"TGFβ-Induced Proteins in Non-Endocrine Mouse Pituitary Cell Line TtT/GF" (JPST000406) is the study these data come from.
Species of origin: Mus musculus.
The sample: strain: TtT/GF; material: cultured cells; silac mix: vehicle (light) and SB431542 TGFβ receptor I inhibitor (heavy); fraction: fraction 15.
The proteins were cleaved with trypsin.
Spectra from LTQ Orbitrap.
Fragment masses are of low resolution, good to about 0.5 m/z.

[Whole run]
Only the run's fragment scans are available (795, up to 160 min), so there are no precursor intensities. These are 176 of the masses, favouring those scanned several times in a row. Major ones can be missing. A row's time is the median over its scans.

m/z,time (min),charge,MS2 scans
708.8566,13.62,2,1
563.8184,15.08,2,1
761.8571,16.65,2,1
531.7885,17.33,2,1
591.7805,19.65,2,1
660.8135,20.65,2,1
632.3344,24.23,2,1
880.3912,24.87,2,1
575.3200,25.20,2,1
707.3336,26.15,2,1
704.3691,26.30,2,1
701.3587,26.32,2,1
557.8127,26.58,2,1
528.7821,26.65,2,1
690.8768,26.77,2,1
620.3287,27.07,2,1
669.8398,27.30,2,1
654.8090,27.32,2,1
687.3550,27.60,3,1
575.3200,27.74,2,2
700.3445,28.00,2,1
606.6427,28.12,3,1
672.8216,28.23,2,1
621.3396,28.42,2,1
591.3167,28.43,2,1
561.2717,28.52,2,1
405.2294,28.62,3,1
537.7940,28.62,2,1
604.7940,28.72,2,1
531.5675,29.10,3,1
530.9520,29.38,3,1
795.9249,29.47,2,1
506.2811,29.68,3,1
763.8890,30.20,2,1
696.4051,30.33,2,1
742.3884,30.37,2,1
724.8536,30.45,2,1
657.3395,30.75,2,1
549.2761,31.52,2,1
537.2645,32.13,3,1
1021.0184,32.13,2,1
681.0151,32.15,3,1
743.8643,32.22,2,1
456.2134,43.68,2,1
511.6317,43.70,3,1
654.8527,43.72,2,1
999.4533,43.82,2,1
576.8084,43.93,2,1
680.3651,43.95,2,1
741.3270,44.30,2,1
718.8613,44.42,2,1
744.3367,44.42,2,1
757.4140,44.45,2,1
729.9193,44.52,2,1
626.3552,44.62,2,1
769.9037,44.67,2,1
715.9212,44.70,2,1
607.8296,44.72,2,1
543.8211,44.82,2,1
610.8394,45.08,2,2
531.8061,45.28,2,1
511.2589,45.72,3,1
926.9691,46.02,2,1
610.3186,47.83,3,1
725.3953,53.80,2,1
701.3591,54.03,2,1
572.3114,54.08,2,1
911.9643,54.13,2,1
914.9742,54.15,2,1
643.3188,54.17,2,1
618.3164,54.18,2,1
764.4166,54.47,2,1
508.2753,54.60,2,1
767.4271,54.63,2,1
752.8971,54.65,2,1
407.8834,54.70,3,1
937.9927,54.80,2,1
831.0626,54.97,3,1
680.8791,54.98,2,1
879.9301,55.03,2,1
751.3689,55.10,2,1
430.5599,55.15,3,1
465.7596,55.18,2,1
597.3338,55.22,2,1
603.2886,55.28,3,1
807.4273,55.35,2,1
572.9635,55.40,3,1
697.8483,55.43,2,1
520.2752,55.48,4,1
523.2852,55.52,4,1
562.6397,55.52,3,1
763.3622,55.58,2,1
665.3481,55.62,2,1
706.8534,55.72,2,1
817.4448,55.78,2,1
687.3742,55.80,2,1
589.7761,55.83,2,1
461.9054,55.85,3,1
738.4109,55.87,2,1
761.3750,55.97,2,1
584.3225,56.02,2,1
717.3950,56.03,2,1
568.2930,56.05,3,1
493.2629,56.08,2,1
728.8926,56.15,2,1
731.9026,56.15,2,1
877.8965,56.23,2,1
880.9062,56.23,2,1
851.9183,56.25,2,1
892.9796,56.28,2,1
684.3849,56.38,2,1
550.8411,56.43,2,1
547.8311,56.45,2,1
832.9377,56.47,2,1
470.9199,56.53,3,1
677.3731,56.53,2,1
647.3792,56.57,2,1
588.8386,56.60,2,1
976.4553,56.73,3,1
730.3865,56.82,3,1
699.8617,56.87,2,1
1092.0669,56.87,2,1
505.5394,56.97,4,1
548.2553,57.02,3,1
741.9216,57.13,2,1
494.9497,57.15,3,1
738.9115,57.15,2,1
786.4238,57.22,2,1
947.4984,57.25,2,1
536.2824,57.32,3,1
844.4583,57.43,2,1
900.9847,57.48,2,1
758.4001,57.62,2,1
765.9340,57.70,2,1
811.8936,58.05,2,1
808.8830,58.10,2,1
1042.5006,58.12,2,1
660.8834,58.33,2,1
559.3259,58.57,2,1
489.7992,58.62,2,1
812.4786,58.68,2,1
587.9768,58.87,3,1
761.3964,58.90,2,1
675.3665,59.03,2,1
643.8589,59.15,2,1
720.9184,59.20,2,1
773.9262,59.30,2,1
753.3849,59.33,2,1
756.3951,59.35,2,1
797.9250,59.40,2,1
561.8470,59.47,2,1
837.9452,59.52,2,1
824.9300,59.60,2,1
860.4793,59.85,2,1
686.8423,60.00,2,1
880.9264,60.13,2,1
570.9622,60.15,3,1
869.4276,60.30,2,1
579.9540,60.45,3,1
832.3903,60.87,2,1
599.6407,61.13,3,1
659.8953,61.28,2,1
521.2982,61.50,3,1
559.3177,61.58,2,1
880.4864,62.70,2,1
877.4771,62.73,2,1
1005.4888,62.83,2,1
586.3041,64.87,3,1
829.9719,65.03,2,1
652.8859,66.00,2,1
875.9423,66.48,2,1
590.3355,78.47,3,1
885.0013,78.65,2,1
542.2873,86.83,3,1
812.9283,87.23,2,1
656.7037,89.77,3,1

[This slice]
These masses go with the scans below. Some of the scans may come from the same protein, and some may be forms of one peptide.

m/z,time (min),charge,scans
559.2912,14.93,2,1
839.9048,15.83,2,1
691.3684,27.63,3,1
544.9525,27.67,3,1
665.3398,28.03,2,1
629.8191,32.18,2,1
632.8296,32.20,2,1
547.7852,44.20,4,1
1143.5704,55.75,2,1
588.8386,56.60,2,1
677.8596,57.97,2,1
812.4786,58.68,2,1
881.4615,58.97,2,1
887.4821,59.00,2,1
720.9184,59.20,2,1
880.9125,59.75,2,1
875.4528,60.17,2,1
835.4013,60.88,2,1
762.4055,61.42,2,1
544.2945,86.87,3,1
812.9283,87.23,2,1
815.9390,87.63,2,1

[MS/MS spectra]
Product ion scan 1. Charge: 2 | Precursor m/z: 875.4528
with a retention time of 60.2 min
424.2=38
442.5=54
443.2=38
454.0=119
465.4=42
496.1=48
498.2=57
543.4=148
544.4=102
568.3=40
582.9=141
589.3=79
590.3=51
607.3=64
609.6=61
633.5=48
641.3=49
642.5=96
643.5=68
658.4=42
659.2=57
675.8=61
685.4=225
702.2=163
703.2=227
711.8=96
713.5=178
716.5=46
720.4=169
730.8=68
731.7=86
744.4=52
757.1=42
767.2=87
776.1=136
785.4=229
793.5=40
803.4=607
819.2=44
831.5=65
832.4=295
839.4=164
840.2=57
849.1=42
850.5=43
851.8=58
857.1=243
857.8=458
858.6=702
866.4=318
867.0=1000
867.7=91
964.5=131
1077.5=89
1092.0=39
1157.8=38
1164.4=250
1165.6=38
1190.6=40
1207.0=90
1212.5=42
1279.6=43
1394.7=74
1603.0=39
Best candidate: QASLADSLNHAVGFASR[+6.0201]
Estimated confidence: high
Protein: Exportin-T (Xpot, Q9CRT8)
Ions assigned:
543.4: y5
642.5: y6
713.5: y7
850.5: y8
964.5: y9
582.9: y11²⁺
776.1: y15²⁺
785.4: b16²⁺
832.4: y8-H2O
568.3: b6-H2O
1190.6: b12-NH3
1394.7: b14-NH3
866.4: precursor-H2O²⁺

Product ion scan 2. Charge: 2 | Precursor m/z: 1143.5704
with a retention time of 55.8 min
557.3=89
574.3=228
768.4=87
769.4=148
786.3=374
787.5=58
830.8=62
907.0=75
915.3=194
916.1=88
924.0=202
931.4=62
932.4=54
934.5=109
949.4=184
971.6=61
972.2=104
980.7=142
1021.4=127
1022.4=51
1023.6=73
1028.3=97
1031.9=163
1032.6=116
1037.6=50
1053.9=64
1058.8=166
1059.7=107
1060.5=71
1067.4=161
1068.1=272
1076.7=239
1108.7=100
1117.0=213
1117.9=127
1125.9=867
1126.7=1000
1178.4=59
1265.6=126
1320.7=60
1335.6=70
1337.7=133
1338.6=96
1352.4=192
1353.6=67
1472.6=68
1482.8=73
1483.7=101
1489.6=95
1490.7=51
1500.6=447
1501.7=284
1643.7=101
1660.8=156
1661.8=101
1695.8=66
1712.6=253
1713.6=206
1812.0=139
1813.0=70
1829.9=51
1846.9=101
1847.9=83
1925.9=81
Best candidate: NVIIWGNHSSTQYPDVNHAK[+6.0201]
Estimated confidence: high
Protein: Malate dehydrogenase, cytoplasmic (Mdh1, P14152)
Ions assigned:
574.3: y5
786.3: y7
949.4: y8
1178.4: y10
1265.6: y11
1352.4: y12
1489.6: y13
1660.8: y15
830.8: y15²⁺
1846.9: y16
924.0: y16²⁺
980.7: y17²⁺
934.5: b8
1021.4: b9
1108.7: b10
1337.7: b12
1500.6: b13
1712.6: b15
1812.0: b16
1925.9: b17
1031.9: b18²⁺
1067.4: b19²⁺
557.3: y5-NH3
768.4: y7-H2O
931.4: y8-H2O
1335.6: y12-NH3
1643.7: y15-NH3
1829.9: y16-NH3
971.6: y17-H2O²⁺
1320.7: b12-NH3
1483.7: b13-NH3
1695.8: b15-NH3
769.4: a7 or y7-NH3
787.5: y7 13C
1022.4: b9 13C
1338.6: b12 13C
1353.6: y12 13C
1490.7: y13 13C
1501.7: b13 13C
1661.8: y15 13C
1713.6: b15 13C
1813.0: b16 13C
1847.9: y16 13C

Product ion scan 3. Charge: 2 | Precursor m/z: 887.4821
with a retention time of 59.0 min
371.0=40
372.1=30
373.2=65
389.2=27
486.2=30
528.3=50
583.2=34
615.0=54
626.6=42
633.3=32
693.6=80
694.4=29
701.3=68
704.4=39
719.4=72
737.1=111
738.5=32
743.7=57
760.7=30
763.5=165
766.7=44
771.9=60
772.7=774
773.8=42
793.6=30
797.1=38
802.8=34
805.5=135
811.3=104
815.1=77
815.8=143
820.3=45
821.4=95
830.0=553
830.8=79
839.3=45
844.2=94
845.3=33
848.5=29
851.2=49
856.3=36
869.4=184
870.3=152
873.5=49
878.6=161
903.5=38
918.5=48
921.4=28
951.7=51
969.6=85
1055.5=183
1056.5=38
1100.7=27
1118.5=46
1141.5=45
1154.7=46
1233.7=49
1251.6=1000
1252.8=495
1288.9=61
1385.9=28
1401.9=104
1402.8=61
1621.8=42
Best candidate: DDASK[+6.0201]PVHLTAFLGYK[+6.0201]
Estimated confidence: high
Protein: Large ribosomal subunit protein uL3 (Rpl3, P27659)
Ions assigned:
373.2: y3
486.2: y4
633.3: y5
704.4: y6
805.5: y7
918.5: y8
1055.5: y9
1154.7: y10
1251.6: y11
626.6: y11²⁺
1385.9: y12
693.6: y12²⁺
737.1: y13²⁺
772.7: y14²⁺
830.0: y15²⁺
389.2: b4
719.4: b7
856.3: b8
969.6: b9
1141.5: b11
1288.9: b12
1401.9: b13
1621.8: b15
1233.7: y11-H2O
763.5: y14-H2O²⁺
371.0: b4-H2O
701.3: b7-H2O
821.4: y15-H2O²⁺ or y15-NH3²⁺
878.6: precursor-H2O²⁺
1056.5: y9 13C
1252.8: y11 13C
1402.8: b13 13C

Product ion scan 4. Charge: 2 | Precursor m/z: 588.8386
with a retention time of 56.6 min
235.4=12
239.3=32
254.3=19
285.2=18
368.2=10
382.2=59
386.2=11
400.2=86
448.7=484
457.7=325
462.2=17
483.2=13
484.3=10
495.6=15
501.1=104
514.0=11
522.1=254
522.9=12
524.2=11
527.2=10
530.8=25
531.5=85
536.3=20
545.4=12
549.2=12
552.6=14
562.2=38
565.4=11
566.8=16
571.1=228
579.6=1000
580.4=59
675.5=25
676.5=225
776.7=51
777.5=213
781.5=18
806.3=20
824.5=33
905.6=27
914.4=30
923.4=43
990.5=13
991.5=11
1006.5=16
Best candidate: DFHTPIIVTK[+6.0201]
Estimated confidence: high
Protein: PDZ and LIM domain protein 2 (Pdlim2, Q8R1G6)
Ions assigned:
676.5: y6
777.5: y7
914.4: y8
457.7: y8²⁺
531.5: y9²⁺
400.2: b3
501.1: b4
824.5: b7
923.4: b8
562.2: y5-NH3
448.7: y8-H2O²⁺
382.2: b3-H2O
905.6: b8-H2O

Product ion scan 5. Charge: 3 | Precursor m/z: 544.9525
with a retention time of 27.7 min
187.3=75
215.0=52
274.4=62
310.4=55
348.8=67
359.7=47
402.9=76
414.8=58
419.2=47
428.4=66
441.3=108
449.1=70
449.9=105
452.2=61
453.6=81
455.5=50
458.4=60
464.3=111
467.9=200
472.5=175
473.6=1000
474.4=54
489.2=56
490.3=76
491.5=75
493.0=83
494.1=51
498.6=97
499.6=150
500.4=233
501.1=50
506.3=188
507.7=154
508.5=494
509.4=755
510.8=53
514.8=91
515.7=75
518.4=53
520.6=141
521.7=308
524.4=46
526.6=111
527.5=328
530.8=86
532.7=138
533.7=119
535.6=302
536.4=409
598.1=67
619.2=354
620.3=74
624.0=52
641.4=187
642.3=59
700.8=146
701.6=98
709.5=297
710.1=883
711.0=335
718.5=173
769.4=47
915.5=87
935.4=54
Best candidate: TIHSYQGQVISHEK[+6.0201]
Estimated confidence: high
Protein: Melanoma inhibitory activity protein 2 (Mia2, Q91ZV0)
Ions assigned:
419.2: y3
506.3: y4
619.2: y5
718.5: y6
359.7: y6²⁺
452.2: y8²⁺
598.1: y10²⁺
641.4: y11²⁺
710.1: y12²⁺
473.6: y12³⁺
215.0: b2
915.5: b8
458.4: b8²⁺
769.4: b7-H2O
187.3: a2
620.3: y5 13C

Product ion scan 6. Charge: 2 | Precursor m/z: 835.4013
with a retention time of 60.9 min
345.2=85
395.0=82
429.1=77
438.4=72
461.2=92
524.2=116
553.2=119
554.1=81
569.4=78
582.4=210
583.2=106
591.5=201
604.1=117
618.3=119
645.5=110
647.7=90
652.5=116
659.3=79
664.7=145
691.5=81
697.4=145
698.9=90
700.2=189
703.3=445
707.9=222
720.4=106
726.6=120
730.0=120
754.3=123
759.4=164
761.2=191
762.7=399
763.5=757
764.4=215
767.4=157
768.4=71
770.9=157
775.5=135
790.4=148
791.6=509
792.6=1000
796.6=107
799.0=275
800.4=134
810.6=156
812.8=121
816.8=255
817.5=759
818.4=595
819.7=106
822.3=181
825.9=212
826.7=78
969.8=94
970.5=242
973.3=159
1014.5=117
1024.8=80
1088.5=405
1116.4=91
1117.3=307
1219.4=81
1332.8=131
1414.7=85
Best candidate: AALC[+57.0215]HFC[+57.0215]IDMLNAK[+6.0201]
Estimated confidence: high
Protein: Alpha-soluble NSF attachment protein (Napa, Q9DB05)
Ions assigned:
582.4: y5
697.4: y6
810.6: y7
970.5: y8
1117.3: y9
1414.7: y11
707.9: y11²⁺
553.2: b5
700.2: b6
973.3: b8
1088.5: b9
1219.4: b10
583.2: y5 13C

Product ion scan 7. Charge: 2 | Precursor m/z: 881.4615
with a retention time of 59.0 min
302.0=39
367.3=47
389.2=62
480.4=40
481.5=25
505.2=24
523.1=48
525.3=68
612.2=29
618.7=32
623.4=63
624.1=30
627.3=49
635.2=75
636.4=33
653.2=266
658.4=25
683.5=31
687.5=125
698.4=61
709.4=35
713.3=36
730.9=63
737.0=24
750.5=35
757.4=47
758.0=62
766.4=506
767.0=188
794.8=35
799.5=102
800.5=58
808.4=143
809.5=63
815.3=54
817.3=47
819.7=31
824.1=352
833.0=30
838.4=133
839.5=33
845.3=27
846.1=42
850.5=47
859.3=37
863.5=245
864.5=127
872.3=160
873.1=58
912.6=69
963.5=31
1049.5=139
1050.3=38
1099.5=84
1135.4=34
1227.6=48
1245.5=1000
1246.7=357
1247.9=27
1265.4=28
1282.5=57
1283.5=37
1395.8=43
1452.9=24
Relative to scan 3, this peptide measures about 12.04 Da lighter. Recurring here: scan 3's b4. Moved by the same mass, divided by the ion's charge: that scan's y12²⁺ to 687.5, y13²⁺ to 730.9, y14²⁺ to 766.4, y15²⁺ to 824.1.
Best candidate: DDASKPVHLTAFLGYK
Estimated confidence: high
Protein: Large ribosomal subunit protein uL3 (Rpl3, P27659)
Ions assigned:
367.3: y3
480.4: y4
627.3: y5
698.4: y6
799.5: y7
912.6: y8
1049.5: y9
1245.5: y11
623.4: y11²⁺
687.5: y12²⁺
730.9: y13²⁺
766.4: y14²⁺
824.1: y15²⁺
302.0: b3
389.2: b4
713.3: b7
850.5: b8
963.5: b9
1395.8: b13
1452.9: b14
808.4: b15²⁺
1227.6: y11-H2O
872.3: precursor-H2O²⁺
800.5: y7 13C
1050.3: y9 13C
1246.7: y11 13C

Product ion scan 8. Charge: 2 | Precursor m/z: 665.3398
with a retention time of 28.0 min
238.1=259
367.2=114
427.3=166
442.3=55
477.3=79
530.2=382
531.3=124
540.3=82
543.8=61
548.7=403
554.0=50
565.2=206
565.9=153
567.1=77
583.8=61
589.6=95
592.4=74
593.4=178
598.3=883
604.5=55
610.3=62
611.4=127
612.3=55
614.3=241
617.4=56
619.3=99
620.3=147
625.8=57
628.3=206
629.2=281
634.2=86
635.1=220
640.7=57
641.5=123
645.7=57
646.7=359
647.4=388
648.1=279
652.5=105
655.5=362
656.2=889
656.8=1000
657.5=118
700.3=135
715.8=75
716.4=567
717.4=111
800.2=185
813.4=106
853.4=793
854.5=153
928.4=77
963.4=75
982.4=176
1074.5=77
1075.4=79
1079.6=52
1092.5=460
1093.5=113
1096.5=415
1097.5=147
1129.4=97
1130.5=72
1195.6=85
Best candidate: K[+6.0201]VNEHWYEGR[+6.0201]
Estimated confidence: high
Protein: Vinexin (Sorbs3, Q9R1Z8)
Ions assigned:
238.1: y2
367.2: y3
530.2: y4
716.4: y5
853.4: y6
427.3: y6²⁺
982.4: y7
1096.5: y8
548.7: y8²⁺
1195.6: y9
598.3: y9²⁺
477.3: b4
614.3: b5
963.4: b7
1092.5: b8
1079.6: y8-NH3
1074.5: b8-H2O
1075.4: b8-NH3
656.2: precursor-H2O²⁺
531.3: y4 13C
717.4: y5 13C
854.5: y6 13C
1093.5: b8 13C
1097.5: y8 13C

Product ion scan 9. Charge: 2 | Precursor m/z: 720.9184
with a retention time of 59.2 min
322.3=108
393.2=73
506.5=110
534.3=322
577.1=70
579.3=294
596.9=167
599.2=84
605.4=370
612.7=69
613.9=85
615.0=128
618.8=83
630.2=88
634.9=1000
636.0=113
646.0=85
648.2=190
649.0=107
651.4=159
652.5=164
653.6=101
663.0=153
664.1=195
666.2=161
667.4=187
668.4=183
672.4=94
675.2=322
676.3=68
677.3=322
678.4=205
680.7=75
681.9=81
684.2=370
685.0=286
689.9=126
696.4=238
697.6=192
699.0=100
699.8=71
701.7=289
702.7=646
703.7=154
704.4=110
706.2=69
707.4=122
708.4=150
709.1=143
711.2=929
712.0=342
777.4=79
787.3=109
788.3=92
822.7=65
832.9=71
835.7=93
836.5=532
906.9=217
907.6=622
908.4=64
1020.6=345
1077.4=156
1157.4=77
Best candidate: VLAHLAPLFDNPK[+6.0201]
Estimated confidence: high
Protein: Integrator complex subunit 3 (Ints3, Q7TPD0)
Ions assigned:
836.5: y7
907.6: y8
1020.6: y9
615.0: y11²⁺
534.3: b5
605.4: b6
702.7: b7
393.2: a4
506.5: a5
703.7: b7 13C

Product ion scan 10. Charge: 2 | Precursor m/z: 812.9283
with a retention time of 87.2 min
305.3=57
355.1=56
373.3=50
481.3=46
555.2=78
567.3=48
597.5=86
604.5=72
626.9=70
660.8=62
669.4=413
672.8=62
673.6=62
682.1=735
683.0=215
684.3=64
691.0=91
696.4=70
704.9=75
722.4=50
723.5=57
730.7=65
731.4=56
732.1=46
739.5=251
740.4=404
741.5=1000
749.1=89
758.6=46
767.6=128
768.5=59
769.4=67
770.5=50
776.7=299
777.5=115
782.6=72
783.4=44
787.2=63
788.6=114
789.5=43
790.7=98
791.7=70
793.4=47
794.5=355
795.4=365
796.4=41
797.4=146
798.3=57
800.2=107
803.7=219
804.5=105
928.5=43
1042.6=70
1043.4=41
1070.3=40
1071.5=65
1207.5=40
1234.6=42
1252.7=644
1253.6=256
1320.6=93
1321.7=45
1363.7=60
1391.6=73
Best candidate: FPQPLNMLEHLASK
Estimated confidence: high
Protein: Neutral alpha-glucosidase AB (Ganab, Q8BHN3)
Ions assigned:
305.3: y3
684.3: y6
797.4: y7
928.5: y8
1252.7: y11
626.9: y11²⁺
691.0: y12²⁺
739.5: y13²⁺
373.3: b3
1207.5: b10
1320.6: b11
1391.6: b12
1234.6: y11-H2O
682.1: y12-H2O²⁺
355.1: b3-H2O
669.4: a6
803.7: precursor-H2O²⁺
798.3: y7 13C
1253.6: y11 13C
1321.7: b11 13C

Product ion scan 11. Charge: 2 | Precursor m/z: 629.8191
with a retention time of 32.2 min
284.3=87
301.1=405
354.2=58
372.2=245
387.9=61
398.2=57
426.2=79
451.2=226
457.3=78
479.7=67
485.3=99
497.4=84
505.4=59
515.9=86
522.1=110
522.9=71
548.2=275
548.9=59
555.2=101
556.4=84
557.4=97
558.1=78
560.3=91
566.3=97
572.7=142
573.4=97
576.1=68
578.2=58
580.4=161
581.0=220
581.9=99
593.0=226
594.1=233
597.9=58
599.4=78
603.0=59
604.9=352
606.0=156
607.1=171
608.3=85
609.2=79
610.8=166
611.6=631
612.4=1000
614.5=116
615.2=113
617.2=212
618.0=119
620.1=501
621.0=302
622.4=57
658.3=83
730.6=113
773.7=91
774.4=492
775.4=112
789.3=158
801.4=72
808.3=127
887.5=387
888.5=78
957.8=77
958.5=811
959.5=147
Best candidate: YHAIHADIYR
Estimated confidence: high
Protein: Methionine--tRNA ligase, cytoplasmic (Mars1, Q68FL6)
Ions assigned:
451.2: y3
566.3: y4
774.4: y6
887.5: y7
958.5: y8
479.7: y8²⁺
301.1: b2
372.2: b3
485.3: b4
622.4: b5
808.3: b7
354.2: b3-H2O
457.3: a4
548.2: y4-H2O or y9²⁺
775.4: y6 13C
888.5: y7 13C
959.5: y8 13C

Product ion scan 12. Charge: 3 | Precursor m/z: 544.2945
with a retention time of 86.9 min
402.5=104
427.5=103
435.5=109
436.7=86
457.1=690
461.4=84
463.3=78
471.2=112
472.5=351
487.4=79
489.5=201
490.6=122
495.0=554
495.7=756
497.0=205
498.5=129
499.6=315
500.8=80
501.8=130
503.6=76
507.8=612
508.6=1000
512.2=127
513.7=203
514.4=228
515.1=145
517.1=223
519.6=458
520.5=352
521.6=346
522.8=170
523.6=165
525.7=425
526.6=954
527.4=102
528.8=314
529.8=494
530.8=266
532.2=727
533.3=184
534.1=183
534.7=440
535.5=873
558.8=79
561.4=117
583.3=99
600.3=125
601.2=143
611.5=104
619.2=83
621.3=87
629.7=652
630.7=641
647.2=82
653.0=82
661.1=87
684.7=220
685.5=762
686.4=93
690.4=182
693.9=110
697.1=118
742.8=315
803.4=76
Compared with scan 10, the neutral mass is about 6.02 Da heavier. Moved by the same mass, divided by the ion's charge: that scan's y6 to 690.4, y7 to 803.4, y12²⁺ to 693.9, y13²⁺ to 742.8.
Best candidate: FPQPLNMLEHLASK[+6.0201]
Estimated confidence: low
Protein: Neutral alpha-glucosidase AB (Ganab, Q8BHN3), if the peptide is right
Ions assigned:
561.4: y5
690.4: y6
803.4: y7
402.5: y7²⁺
693.9: y12²⁺
742.8: y13²⁺
583.3: b5
661.1: b11²⁺

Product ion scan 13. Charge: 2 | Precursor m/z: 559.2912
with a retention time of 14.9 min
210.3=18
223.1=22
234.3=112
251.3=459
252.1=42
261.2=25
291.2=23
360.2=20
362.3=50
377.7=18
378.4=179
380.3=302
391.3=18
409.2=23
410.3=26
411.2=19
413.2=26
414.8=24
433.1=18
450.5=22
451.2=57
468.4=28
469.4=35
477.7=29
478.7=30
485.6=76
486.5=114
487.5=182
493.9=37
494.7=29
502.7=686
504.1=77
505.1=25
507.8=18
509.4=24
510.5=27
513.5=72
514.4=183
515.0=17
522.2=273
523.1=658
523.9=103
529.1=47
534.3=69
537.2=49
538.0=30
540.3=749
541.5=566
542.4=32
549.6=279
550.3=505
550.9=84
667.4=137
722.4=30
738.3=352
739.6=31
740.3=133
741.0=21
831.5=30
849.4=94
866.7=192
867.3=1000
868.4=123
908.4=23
Best candidate: IHEATGMPAGK[+6.0201]
Estimated confidence: high
Protein: Splicing factor 3A subunit 1 (Sf3a1, Q8K4Z5)
Ions assigned:
378.4: y4
509.4: y5
667.4: y7
738.3: y8
867.3: y9
502.7: y10²⁺
251.3: b2
380.3: b3
451.2: b4
740.3: b7
908.4: b9
360.2: y4-H2O
849.4: y9-H2O
362.3: b3-H2O
534.3: b5-H2O
722.4: b7-H2O
223.1: a2
550.3: precursor-H2O²⁺
868.4: y9 13C

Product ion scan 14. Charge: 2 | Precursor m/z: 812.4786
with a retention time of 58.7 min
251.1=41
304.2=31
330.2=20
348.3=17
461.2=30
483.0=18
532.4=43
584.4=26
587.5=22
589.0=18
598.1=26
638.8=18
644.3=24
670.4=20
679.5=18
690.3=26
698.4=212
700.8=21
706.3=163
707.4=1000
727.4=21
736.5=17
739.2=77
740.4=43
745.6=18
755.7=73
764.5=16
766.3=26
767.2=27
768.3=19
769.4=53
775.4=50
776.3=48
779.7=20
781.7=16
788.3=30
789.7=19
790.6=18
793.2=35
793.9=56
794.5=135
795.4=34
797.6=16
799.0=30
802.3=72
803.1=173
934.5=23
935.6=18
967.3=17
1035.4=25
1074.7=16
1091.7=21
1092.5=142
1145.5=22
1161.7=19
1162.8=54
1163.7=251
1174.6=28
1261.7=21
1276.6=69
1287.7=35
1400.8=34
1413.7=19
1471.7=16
Best candidate: LPHLAGTEQNLLLAK[+6.0201]
Estimated confidence: high
Protein: N-acetylated-alpha-linked acidic dipeptidase 2 (Naalad2, Q9CZR2)
Ions assigned:
934.5: y8
1092.5: y10
1163.7: y11
707.4: y13²⁺
461.2: b4
532.4: b5
690.3: b7
1174.6: b11
1287.7: b12
1400.8: b13
788.3: y7-NH3
1145.5: y11-H2O
698.4: y13-H2O²⁺
330.2: b3-H2O
803.1: precursor-H2O²⁺
935.6: y8 13C

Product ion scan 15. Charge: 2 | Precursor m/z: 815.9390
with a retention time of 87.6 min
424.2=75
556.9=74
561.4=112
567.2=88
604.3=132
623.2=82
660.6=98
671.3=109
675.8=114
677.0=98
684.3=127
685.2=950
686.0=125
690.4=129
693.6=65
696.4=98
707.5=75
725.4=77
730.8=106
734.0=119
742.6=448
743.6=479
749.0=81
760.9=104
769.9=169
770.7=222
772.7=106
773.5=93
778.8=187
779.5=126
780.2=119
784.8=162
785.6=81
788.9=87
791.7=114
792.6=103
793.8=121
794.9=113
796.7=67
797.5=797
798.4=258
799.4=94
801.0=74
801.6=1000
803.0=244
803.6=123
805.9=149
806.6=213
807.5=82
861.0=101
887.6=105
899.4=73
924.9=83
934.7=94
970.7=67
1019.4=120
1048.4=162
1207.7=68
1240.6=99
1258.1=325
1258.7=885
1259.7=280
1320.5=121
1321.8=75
Compared with scan 10, this peptide measures about 6.02 Da heavier. Recurring here: that scan's b10 and b11. Shifted by that mass, divided by the ion's charge: scan 10's y6 to 690.4, y7 to 803.6, y8 to 934.7, y11 to 1258.7, y13²⁺ to 742.6.
Best candidate: FPQPLNMLEHLASK[+6.0201]
Estimated confidence: high
Protein: Neutral alpha-glucosidase AB (Ganab, Q8BHN3)
Ions assigned:
424.2: y4
561.4: y5
690.4: y6
803.6: y7
934.7: y8
1048.4: y9
1258.7: y11
742.6: y13²⁺
1207.7: b10
1320.5: b11
685.2: y12-H2O²⁺
1259.7: y11 13C

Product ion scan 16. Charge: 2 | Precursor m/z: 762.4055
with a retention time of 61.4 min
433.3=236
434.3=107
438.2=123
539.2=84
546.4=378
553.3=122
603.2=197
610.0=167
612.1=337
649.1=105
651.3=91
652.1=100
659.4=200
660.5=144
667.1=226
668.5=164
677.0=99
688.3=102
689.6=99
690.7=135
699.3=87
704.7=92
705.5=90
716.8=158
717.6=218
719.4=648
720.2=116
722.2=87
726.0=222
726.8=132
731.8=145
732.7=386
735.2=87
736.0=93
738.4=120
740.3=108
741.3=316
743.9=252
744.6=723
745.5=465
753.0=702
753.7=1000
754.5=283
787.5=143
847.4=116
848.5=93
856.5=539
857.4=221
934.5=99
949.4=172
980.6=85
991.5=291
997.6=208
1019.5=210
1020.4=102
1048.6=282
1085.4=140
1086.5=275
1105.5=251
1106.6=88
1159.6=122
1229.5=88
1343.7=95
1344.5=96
Best candidate: FGTLNGFQILHDR[+6.0201]
Estimated confidence: high
Protein: Ubiquitin carboxyl-terminal hydrolase 9X (Usp9x, P70398) (or a close relative)
Ions assigned:
433.3: y3
546.4: y4
659.4: y5
787.5: y6
934.5: y7
991.5: y8
1105.5: y9
553.3: y9²⁺
610.0: y10²⁺
1343.7: b12
719.4: b7-H2O
847.4: b8-H2O
753.7: precursor-H2O²⁺
720.2: b7-H2O 13C
1106.6: y9 13C

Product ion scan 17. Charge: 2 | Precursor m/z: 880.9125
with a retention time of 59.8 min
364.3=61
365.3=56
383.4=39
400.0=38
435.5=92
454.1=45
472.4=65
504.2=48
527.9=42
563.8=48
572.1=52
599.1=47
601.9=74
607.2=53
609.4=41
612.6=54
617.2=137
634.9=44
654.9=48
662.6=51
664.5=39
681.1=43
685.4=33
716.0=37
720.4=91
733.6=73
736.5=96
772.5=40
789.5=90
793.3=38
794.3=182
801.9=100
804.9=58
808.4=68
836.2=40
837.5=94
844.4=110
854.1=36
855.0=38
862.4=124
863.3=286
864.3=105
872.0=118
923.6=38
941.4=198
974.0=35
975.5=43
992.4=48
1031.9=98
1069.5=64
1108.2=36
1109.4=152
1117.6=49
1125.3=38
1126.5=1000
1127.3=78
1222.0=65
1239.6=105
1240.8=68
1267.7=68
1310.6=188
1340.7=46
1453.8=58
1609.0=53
Best candidate: SAYEALGQFC[+57.0215]C[+57.0215]ALHK[+6.0201]
Estimated confidence: high
Protein: Importin-4 (Ipo4, Q8VI75)
Ions assigned:
794.3: y6
941.4: y7
1069.5: y8
1126.5: y9
563.8: y9²⁺
1239.6: y10
1310.6: y11
720.4: y12²⁺
801.9: y13²⁺
837.5: y14²⁺
504.2: b5-H2O
1109.4: b10-H2O
607.2: a6
617.2: b6-H2O or y5-NH3
872.0: precursor-H2O²⁺

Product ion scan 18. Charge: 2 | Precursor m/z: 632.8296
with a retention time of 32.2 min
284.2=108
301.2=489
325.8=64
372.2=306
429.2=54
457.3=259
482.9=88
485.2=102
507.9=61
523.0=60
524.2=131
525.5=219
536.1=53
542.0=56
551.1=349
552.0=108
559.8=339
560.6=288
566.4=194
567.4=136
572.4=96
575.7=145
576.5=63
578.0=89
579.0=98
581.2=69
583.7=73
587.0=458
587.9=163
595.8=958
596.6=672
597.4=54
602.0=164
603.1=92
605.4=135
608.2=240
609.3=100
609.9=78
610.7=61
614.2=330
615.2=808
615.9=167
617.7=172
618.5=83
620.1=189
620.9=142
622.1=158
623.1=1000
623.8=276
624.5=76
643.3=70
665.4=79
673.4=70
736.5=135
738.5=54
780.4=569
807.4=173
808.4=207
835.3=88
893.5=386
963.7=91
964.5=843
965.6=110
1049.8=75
Against scan 11, the neutral mass is about 6.02 Da heavier. Recurring here: that scan's b2, b3, b4 and b7. Moved by the same mass: scan 11's y3 to 457.3, y4 to 572.4, y6 to 780.4, y7 to 893.5, y8 to 964.5.
Best candidate: YHAIHADIYR[+6.0201]
Estimated confidence: high
Protein: Methionine--tRNA ligase, cytoplasmic (Mars1, Q68FL6)
Ions assigned:
457.3: y3
572.4: y4
643.3: y5
780.4: y6
893.5: y7
964.5: y8
482.9: y8²⁺
301.2: b2
372.2: b3
485.2: b4
808.4: b7
665.4: a6
623.8: precursor-H2O²⁺
965.6: y8 13C

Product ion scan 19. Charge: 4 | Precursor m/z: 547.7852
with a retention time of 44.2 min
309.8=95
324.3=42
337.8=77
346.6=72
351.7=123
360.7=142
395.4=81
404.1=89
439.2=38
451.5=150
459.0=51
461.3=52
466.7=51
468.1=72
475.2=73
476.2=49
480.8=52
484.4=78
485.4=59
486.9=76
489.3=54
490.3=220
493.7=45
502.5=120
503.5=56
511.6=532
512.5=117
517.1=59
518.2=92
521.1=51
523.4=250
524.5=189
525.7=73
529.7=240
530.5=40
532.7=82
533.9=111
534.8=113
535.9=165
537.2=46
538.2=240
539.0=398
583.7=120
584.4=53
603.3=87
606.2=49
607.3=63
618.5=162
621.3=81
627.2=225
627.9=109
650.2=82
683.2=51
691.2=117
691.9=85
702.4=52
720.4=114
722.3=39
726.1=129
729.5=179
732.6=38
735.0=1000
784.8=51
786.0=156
Best candidate: HHSDGSVSQSGHLQLPPVTAK[+6.0201]
Estimated confidence: high
Protein: Tapasin (Tapbp, Q9R233)
Ions assigned:
618.5: y6
735.0: y14²⁺
621.3: b6
720.4: b7
511.6: b10²⁺
729.5: b14²⁺
786.0: b15²⁺
603.3: b6-H2O
360.7: b7²⁺ or b11³⁺

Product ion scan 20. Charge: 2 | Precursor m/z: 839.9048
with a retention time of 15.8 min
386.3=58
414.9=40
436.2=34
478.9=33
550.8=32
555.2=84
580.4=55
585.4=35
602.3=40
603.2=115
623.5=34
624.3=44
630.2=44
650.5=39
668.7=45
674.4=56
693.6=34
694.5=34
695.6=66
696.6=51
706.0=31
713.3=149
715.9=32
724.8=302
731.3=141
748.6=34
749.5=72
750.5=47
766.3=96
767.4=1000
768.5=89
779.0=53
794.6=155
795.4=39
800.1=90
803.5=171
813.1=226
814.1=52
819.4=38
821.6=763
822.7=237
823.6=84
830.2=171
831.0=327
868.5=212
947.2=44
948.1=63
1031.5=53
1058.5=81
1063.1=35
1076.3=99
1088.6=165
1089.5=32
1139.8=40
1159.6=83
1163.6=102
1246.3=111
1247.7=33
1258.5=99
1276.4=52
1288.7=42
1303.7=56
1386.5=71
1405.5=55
Best candidate: ETTTSAGYHQSIQQK
Estimated confidence: high
Protein: N-acetylated-alpha-linked acidic dipeptidase 2 (Naalad2, Q9CZR2)
Ions assigned:
603.2: y5
731.3: y6
868.5: y7
1031.5: y8
1088.6: y9
1159.6: y10
580.4: y10²⁺
674.4: y12²⁺
724.8: y13²⁺
1076.3: b10
1163.6: b11
1276.4: b12
386.3: y3-NH3
585.4: y5-H2O
713.3: y6-H2O
630.2: b7-H2O
1058.5: b10-H2O
1258.5: b12-H2O
1386.5: b13-H2O
831.0: precursor-H2O²⁺
1089.5: y9 13C

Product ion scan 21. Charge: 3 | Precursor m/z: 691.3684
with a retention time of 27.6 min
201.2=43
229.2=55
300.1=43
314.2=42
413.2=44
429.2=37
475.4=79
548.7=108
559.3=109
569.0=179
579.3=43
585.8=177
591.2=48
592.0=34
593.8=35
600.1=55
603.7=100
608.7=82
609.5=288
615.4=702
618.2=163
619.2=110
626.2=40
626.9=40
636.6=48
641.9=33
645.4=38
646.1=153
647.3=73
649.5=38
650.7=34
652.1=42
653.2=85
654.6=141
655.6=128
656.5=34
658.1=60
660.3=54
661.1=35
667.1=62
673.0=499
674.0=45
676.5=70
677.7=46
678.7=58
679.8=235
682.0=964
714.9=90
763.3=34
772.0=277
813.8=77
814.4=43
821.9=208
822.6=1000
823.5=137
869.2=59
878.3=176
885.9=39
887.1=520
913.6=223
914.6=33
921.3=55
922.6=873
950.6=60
Best candidate: DLAETNNQHQQALK[+6.0201]PQPK[+6.0201]
Estimated confidence: high
Protein: Golgi membrane protein 1 (Golm1, Q91XA2)
Ions assigned:
475.4: y4
609.5: y5
658.1: y11²⁺
714.9: y12²⁺
772.0: y13²⁺
822.6: y14²⁺
548.7: y14³⁺
887.1: y15²⁺
922.6: y16²⁺
615.4: y16³⁺
653.2: y17³⁺
229.2: b2
300.1: b3
429.2: b4
608.7: b16³⁺
913.6: y16-H2O²⁺
201.2: a2

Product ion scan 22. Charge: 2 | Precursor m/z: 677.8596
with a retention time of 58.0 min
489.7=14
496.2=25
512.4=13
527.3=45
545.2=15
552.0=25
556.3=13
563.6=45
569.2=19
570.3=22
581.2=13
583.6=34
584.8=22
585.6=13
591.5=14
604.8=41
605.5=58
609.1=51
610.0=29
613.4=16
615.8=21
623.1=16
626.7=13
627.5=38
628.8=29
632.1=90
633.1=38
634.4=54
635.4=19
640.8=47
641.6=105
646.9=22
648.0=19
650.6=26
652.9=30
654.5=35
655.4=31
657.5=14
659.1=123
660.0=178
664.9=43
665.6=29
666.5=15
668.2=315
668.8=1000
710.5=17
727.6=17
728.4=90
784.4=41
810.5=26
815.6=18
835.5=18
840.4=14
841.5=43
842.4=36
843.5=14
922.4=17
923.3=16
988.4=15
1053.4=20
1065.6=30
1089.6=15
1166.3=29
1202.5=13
Best candidate: EC[+57.0215]SHITFLTIK[+6.0201]
Estimated confidence: high
Protein: Lysosomal protective protein (Ctsa, P16675)
Ions assigned:
841.5: y7
1065.6: y9
496.2: b4-H2O
728.4: b6 or y6
668.8: precursor-H2O²⁺

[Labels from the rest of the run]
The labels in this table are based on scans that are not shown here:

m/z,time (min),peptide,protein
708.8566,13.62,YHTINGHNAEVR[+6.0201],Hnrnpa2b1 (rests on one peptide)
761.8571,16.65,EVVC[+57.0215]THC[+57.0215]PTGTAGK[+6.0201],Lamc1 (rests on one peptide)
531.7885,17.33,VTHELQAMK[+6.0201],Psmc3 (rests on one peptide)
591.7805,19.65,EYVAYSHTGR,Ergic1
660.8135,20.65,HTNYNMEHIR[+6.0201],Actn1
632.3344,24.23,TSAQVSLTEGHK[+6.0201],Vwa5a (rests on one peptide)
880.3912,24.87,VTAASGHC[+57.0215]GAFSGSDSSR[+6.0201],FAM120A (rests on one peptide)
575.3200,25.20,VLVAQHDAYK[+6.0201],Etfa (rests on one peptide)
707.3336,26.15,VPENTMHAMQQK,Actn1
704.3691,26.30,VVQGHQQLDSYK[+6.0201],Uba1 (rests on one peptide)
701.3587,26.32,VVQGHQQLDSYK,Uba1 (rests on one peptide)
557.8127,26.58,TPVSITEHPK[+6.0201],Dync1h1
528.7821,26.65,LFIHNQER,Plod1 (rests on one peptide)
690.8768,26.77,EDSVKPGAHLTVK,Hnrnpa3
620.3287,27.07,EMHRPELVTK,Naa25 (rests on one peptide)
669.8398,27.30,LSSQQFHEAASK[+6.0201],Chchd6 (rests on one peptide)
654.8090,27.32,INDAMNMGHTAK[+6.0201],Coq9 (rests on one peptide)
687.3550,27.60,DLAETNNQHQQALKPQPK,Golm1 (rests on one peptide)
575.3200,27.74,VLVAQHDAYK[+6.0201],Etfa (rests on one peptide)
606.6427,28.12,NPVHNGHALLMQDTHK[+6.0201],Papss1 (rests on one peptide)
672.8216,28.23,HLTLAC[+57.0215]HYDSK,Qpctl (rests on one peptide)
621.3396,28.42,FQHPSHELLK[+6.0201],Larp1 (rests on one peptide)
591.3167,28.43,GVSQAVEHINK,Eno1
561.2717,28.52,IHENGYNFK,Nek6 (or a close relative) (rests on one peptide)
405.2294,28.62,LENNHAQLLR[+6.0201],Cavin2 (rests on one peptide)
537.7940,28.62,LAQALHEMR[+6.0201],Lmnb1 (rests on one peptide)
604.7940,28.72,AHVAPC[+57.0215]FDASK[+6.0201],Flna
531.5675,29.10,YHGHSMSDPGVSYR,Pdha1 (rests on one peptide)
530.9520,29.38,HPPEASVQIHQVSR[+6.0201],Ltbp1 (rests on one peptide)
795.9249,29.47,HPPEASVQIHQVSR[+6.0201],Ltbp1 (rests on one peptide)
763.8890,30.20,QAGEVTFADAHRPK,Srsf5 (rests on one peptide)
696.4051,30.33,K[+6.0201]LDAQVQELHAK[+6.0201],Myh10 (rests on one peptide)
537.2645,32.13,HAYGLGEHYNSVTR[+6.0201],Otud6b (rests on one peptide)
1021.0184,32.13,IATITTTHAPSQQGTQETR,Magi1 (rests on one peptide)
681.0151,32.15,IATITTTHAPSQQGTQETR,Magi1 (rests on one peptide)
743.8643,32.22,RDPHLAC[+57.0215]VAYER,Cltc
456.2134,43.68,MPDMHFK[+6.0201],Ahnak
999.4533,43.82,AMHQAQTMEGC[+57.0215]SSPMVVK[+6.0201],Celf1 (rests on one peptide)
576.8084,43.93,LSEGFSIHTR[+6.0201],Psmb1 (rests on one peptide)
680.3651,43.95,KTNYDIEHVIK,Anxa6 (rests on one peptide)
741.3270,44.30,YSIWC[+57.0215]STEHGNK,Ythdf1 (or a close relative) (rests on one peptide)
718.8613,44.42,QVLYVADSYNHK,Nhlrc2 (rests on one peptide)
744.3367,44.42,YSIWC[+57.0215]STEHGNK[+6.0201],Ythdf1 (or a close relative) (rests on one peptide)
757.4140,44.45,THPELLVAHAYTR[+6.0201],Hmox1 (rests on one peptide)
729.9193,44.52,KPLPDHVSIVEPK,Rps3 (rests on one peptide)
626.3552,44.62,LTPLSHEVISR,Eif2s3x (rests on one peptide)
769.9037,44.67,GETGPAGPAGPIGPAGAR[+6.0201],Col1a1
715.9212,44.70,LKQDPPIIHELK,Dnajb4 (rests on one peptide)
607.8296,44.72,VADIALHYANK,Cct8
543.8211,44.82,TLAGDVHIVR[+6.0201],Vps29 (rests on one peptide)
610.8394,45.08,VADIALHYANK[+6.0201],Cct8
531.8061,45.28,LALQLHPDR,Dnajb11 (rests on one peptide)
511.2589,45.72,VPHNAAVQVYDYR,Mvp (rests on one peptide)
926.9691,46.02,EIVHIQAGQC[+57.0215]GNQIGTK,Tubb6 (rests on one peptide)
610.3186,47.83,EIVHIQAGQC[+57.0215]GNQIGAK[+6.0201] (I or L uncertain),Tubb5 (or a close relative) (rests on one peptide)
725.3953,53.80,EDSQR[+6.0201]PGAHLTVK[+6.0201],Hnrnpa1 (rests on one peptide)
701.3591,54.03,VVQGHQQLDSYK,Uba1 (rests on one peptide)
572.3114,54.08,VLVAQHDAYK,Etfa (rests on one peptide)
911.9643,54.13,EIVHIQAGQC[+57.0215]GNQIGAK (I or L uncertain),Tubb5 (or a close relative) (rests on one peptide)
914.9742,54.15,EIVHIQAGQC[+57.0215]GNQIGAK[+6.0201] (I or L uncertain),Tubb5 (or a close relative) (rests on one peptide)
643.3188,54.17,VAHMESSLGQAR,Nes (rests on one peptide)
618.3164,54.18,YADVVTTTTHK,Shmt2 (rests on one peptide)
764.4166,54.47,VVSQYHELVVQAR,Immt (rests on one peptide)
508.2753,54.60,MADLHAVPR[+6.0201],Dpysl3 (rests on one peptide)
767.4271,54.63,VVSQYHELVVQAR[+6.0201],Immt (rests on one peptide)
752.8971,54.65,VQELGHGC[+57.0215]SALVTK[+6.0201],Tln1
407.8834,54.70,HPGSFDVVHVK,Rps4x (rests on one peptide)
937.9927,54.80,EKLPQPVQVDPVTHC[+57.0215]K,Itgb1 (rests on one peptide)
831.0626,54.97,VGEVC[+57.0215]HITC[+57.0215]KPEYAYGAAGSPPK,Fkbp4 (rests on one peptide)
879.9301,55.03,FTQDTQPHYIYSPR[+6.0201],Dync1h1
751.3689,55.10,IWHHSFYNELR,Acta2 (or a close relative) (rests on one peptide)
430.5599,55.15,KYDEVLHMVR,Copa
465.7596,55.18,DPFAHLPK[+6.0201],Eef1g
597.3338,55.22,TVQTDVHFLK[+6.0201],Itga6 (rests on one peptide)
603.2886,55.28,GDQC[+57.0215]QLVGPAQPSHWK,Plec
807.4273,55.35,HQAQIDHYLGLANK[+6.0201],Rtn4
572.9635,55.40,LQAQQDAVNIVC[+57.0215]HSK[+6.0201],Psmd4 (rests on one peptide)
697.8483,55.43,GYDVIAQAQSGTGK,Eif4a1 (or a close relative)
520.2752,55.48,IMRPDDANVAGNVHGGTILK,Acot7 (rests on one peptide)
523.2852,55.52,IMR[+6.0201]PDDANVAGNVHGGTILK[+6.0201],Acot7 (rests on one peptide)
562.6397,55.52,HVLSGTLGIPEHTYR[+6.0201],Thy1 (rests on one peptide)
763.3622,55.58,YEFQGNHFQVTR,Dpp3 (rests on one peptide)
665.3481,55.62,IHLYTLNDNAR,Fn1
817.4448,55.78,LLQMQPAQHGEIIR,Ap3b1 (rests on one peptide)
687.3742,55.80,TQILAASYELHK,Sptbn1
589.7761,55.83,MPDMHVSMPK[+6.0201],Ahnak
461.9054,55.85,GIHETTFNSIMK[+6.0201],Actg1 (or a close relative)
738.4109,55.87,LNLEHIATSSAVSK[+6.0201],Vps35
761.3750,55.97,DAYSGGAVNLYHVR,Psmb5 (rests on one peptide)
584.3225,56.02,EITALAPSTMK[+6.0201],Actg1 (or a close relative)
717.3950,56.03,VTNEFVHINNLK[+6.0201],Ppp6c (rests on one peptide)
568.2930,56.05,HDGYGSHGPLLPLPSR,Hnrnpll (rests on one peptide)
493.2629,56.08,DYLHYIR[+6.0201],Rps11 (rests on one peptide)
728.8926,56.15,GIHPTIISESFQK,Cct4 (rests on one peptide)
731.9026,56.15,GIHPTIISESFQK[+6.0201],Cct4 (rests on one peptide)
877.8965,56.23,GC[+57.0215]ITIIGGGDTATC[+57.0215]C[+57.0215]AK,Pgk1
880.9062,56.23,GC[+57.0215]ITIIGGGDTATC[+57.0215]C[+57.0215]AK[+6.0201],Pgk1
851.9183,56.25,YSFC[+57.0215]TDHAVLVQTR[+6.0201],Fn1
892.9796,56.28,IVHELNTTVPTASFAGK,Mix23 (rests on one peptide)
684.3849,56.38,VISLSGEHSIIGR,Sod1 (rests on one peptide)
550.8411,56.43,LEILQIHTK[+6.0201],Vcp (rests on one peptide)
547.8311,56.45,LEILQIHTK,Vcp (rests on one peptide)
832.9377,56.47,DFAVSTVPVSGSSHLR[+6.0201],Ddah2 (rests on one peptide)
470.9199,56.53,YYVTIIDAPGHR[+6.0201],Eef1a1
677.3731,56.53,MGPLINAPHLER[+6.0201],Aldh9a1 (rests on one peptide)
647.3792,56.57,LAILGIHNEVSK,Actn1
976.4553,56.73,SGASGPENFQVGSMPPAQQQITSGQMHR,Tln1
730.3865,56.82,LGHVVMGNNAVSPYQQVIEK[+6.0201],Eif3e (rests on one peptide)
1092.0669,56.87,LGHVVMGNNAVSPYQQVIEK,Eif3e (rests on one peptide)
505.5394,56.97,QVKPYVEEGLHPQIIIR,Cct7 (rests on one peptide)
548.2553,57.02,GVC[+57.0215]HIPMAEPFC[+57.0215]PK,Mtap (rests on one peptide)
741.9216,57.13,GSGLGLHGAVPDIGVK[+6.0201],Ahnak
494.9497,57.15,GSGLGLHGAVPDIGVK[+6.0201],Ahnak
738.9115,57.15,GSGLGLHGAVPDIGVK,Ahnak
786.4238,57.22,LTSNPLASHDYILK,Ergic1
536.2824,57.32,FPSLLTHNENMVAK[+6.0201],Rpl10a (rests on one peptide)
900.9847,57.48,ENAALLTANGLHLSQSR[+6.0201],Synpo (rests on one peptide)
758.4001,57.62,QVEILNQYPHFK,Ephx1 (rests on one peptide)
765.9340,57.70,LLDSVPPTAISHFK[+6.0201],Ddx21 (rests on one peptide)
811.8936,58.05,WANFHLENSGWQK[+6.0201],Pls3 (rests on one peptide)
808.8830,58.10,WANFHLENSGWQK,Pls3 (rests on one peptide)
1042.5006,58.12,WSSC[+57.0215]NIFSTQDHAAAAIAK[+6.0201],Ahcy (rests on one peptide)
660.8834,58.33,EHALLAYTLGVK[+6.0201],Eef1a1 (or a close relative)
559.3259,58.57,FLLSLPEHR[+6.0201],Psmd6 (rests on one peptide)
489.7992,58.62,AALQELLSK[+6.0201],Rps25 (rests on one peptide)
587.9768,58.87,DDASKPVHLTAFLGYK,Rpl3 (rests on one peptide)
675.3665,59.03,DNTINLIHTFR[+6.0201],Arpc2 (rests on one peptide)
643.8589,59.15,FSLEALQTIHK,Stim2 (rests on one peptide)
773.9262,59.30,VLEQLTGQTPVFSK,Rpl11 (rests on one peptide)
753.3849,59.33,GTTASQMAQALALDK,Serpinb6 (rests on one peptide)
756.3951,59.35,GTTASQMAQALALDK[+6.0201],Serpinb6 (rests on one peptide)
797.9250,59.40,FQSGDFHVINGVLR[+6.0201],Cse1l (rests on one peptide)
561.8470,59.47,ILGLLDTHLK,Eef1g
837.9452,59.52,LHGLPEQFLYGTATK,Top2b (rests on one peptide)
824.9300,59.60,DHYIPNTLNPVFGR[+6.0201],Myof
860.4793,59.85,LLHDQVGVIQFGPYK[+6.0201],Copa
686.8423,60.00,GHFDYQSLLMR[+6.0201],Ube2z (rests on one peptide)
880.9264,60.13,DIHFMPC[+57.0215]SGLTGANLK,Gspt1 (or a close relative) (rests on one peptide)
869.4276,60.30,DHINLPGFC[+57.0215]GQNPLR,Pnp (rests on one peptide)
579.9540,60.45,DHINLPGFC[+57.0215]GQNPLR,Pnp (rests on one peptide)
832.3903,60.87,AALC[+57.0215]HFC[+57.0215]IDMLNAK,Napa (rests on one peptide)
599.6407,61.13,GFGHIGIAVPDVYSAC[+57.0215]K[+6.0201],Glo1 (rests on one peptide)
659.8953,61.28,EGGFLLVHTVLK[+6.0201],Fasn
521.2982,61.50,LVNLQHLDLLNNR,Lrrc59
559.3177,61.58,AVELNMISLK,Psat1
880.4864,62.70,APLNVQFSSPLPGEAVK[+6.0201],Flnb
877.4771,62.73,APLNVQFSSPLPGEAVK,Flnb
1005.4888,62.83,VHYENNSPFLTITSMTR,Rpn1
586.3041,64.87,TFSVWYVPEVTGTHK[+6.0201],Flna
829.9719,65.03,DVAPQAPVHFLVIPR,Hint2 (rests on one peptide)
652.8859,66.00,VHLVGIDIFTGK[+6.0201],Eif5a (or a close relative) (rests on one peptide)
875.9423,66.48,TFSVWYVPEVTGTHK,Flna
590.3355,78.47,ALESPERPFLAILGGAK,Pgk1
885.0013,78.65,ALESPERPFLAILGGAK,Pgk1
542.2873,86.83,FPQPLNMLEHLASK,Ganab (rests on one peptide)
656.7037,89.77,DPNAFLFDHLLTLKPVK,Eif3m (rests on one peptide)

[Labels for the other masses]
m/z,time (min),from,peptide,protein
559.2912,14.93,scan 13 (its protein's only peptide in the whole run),IHEATGMPAGK[+6.0201],Sf3a1 (rests on one peptide)
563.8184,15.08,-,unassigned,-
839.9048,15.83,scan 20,ETTTSAGYHQSIQQK,Naalad2
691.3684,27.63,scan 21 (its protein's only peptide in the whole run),DLAETNNQHQQALK[+6.0201]PQPK[+6.0201],Golm1 (rests on one peptide)
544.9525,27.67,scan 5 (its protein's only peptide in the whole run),TIHSYQGQVISHEK[+6.0201],Mia2 (rests on one peptide)
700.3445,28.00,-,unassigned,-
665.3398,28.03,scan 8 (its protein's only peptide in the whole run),K[+6.0201]VNEHWYEGR[+6.0201],Sorbs3 (rests on one peptide)
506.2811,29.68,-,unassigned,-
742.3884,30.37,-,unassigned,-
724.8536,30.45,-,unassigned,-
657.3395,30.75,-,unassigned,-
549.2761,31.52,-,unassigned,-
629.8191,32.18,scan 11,YHAIHADIYR,Mars1
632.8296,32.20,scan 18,YHAIHADIYR[+6.0201],Mars1
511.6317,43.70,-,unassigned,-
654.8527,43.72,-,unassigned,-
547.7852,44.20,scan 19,HHSDGSVSQSGHLQLPPVTAK[+6.0201],Tapbp
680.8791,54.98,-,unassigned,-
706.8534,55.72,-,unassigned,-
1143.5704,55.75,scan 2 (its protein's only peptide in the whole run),NVIIWGNHSSTQYPDVNHAK[+6.0201],Mdh1 (rests on one peptide)
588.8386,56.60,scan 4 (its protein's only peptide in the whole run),DFHTPIIVTK[+6.0201],Pdlim2 (rests on one peptide)
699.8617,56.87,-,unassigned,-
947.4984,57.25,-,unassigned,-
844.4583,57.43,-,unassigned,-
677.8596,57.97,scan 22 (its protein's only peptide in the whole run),EC[+57.0215]SHITFLTIK[+6.0201],Ctsa (rests on one peptide)
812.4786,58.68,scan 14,LPHLAGTEQNLLLAK[+6.0201],Naalad2
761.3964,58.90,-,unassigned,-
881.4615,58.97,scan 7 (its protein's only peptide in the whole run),DDASKPVHLTAFLGYK,Rpl3 (rests on one peptide)
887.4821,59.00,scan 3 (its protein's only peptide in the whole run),DDASK[+6.0201]PVHLTAFLGYK[+6.0201],Rpl3 (rests on one peptide)
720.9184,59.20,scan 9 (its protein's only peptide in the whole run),VLAHLAPLFDNPK[+6.0201],Ints3 (rests on one peptide)
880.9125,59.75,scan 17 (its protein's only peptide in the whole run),SAYEALGQFC[+57.0215]C[+57.0215]ALHK[+6.0201],Ipo4 (rests on one peptide)
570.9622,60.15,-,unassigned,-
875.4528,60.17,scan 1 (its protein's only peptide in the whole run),QASLADSLNHAVGFASR[+6.0201],Xpot (rests on one peptide)
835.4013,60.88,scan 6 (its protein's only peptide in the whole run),AALC[+57.0215]HFC[+57.0215]IDMLNAK[+6.0201],Napa (rests on one peptide)
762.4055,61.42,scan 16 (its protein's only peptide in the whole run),FGTLNGFQILHDR[+6.0201],Usp9x (or a close relative) (rests on one peptide)
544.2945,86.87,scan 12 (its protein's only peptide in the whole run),FPQPLNMLEHLASK[+6.0201] (uncertain),"Ganab, if the peptide is right (rests on one peptide)"
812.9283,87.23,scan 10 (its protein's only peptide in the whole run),FPQPLNMLEHLASK,Ganab (rests on one peptide)
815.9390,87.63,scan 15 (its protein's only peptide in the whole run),FPQPLNMLEHLASK[+6.0201],Ganab (rests on one peptide)

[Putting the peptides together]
- Scans 14 and 20: 2 peptides of N-acetylated-alpha-linked acidic dipeptidase 2 (Naalad2, Q9CZR2). These scans cover residues 36-50 and 70-84 of its 740 residues.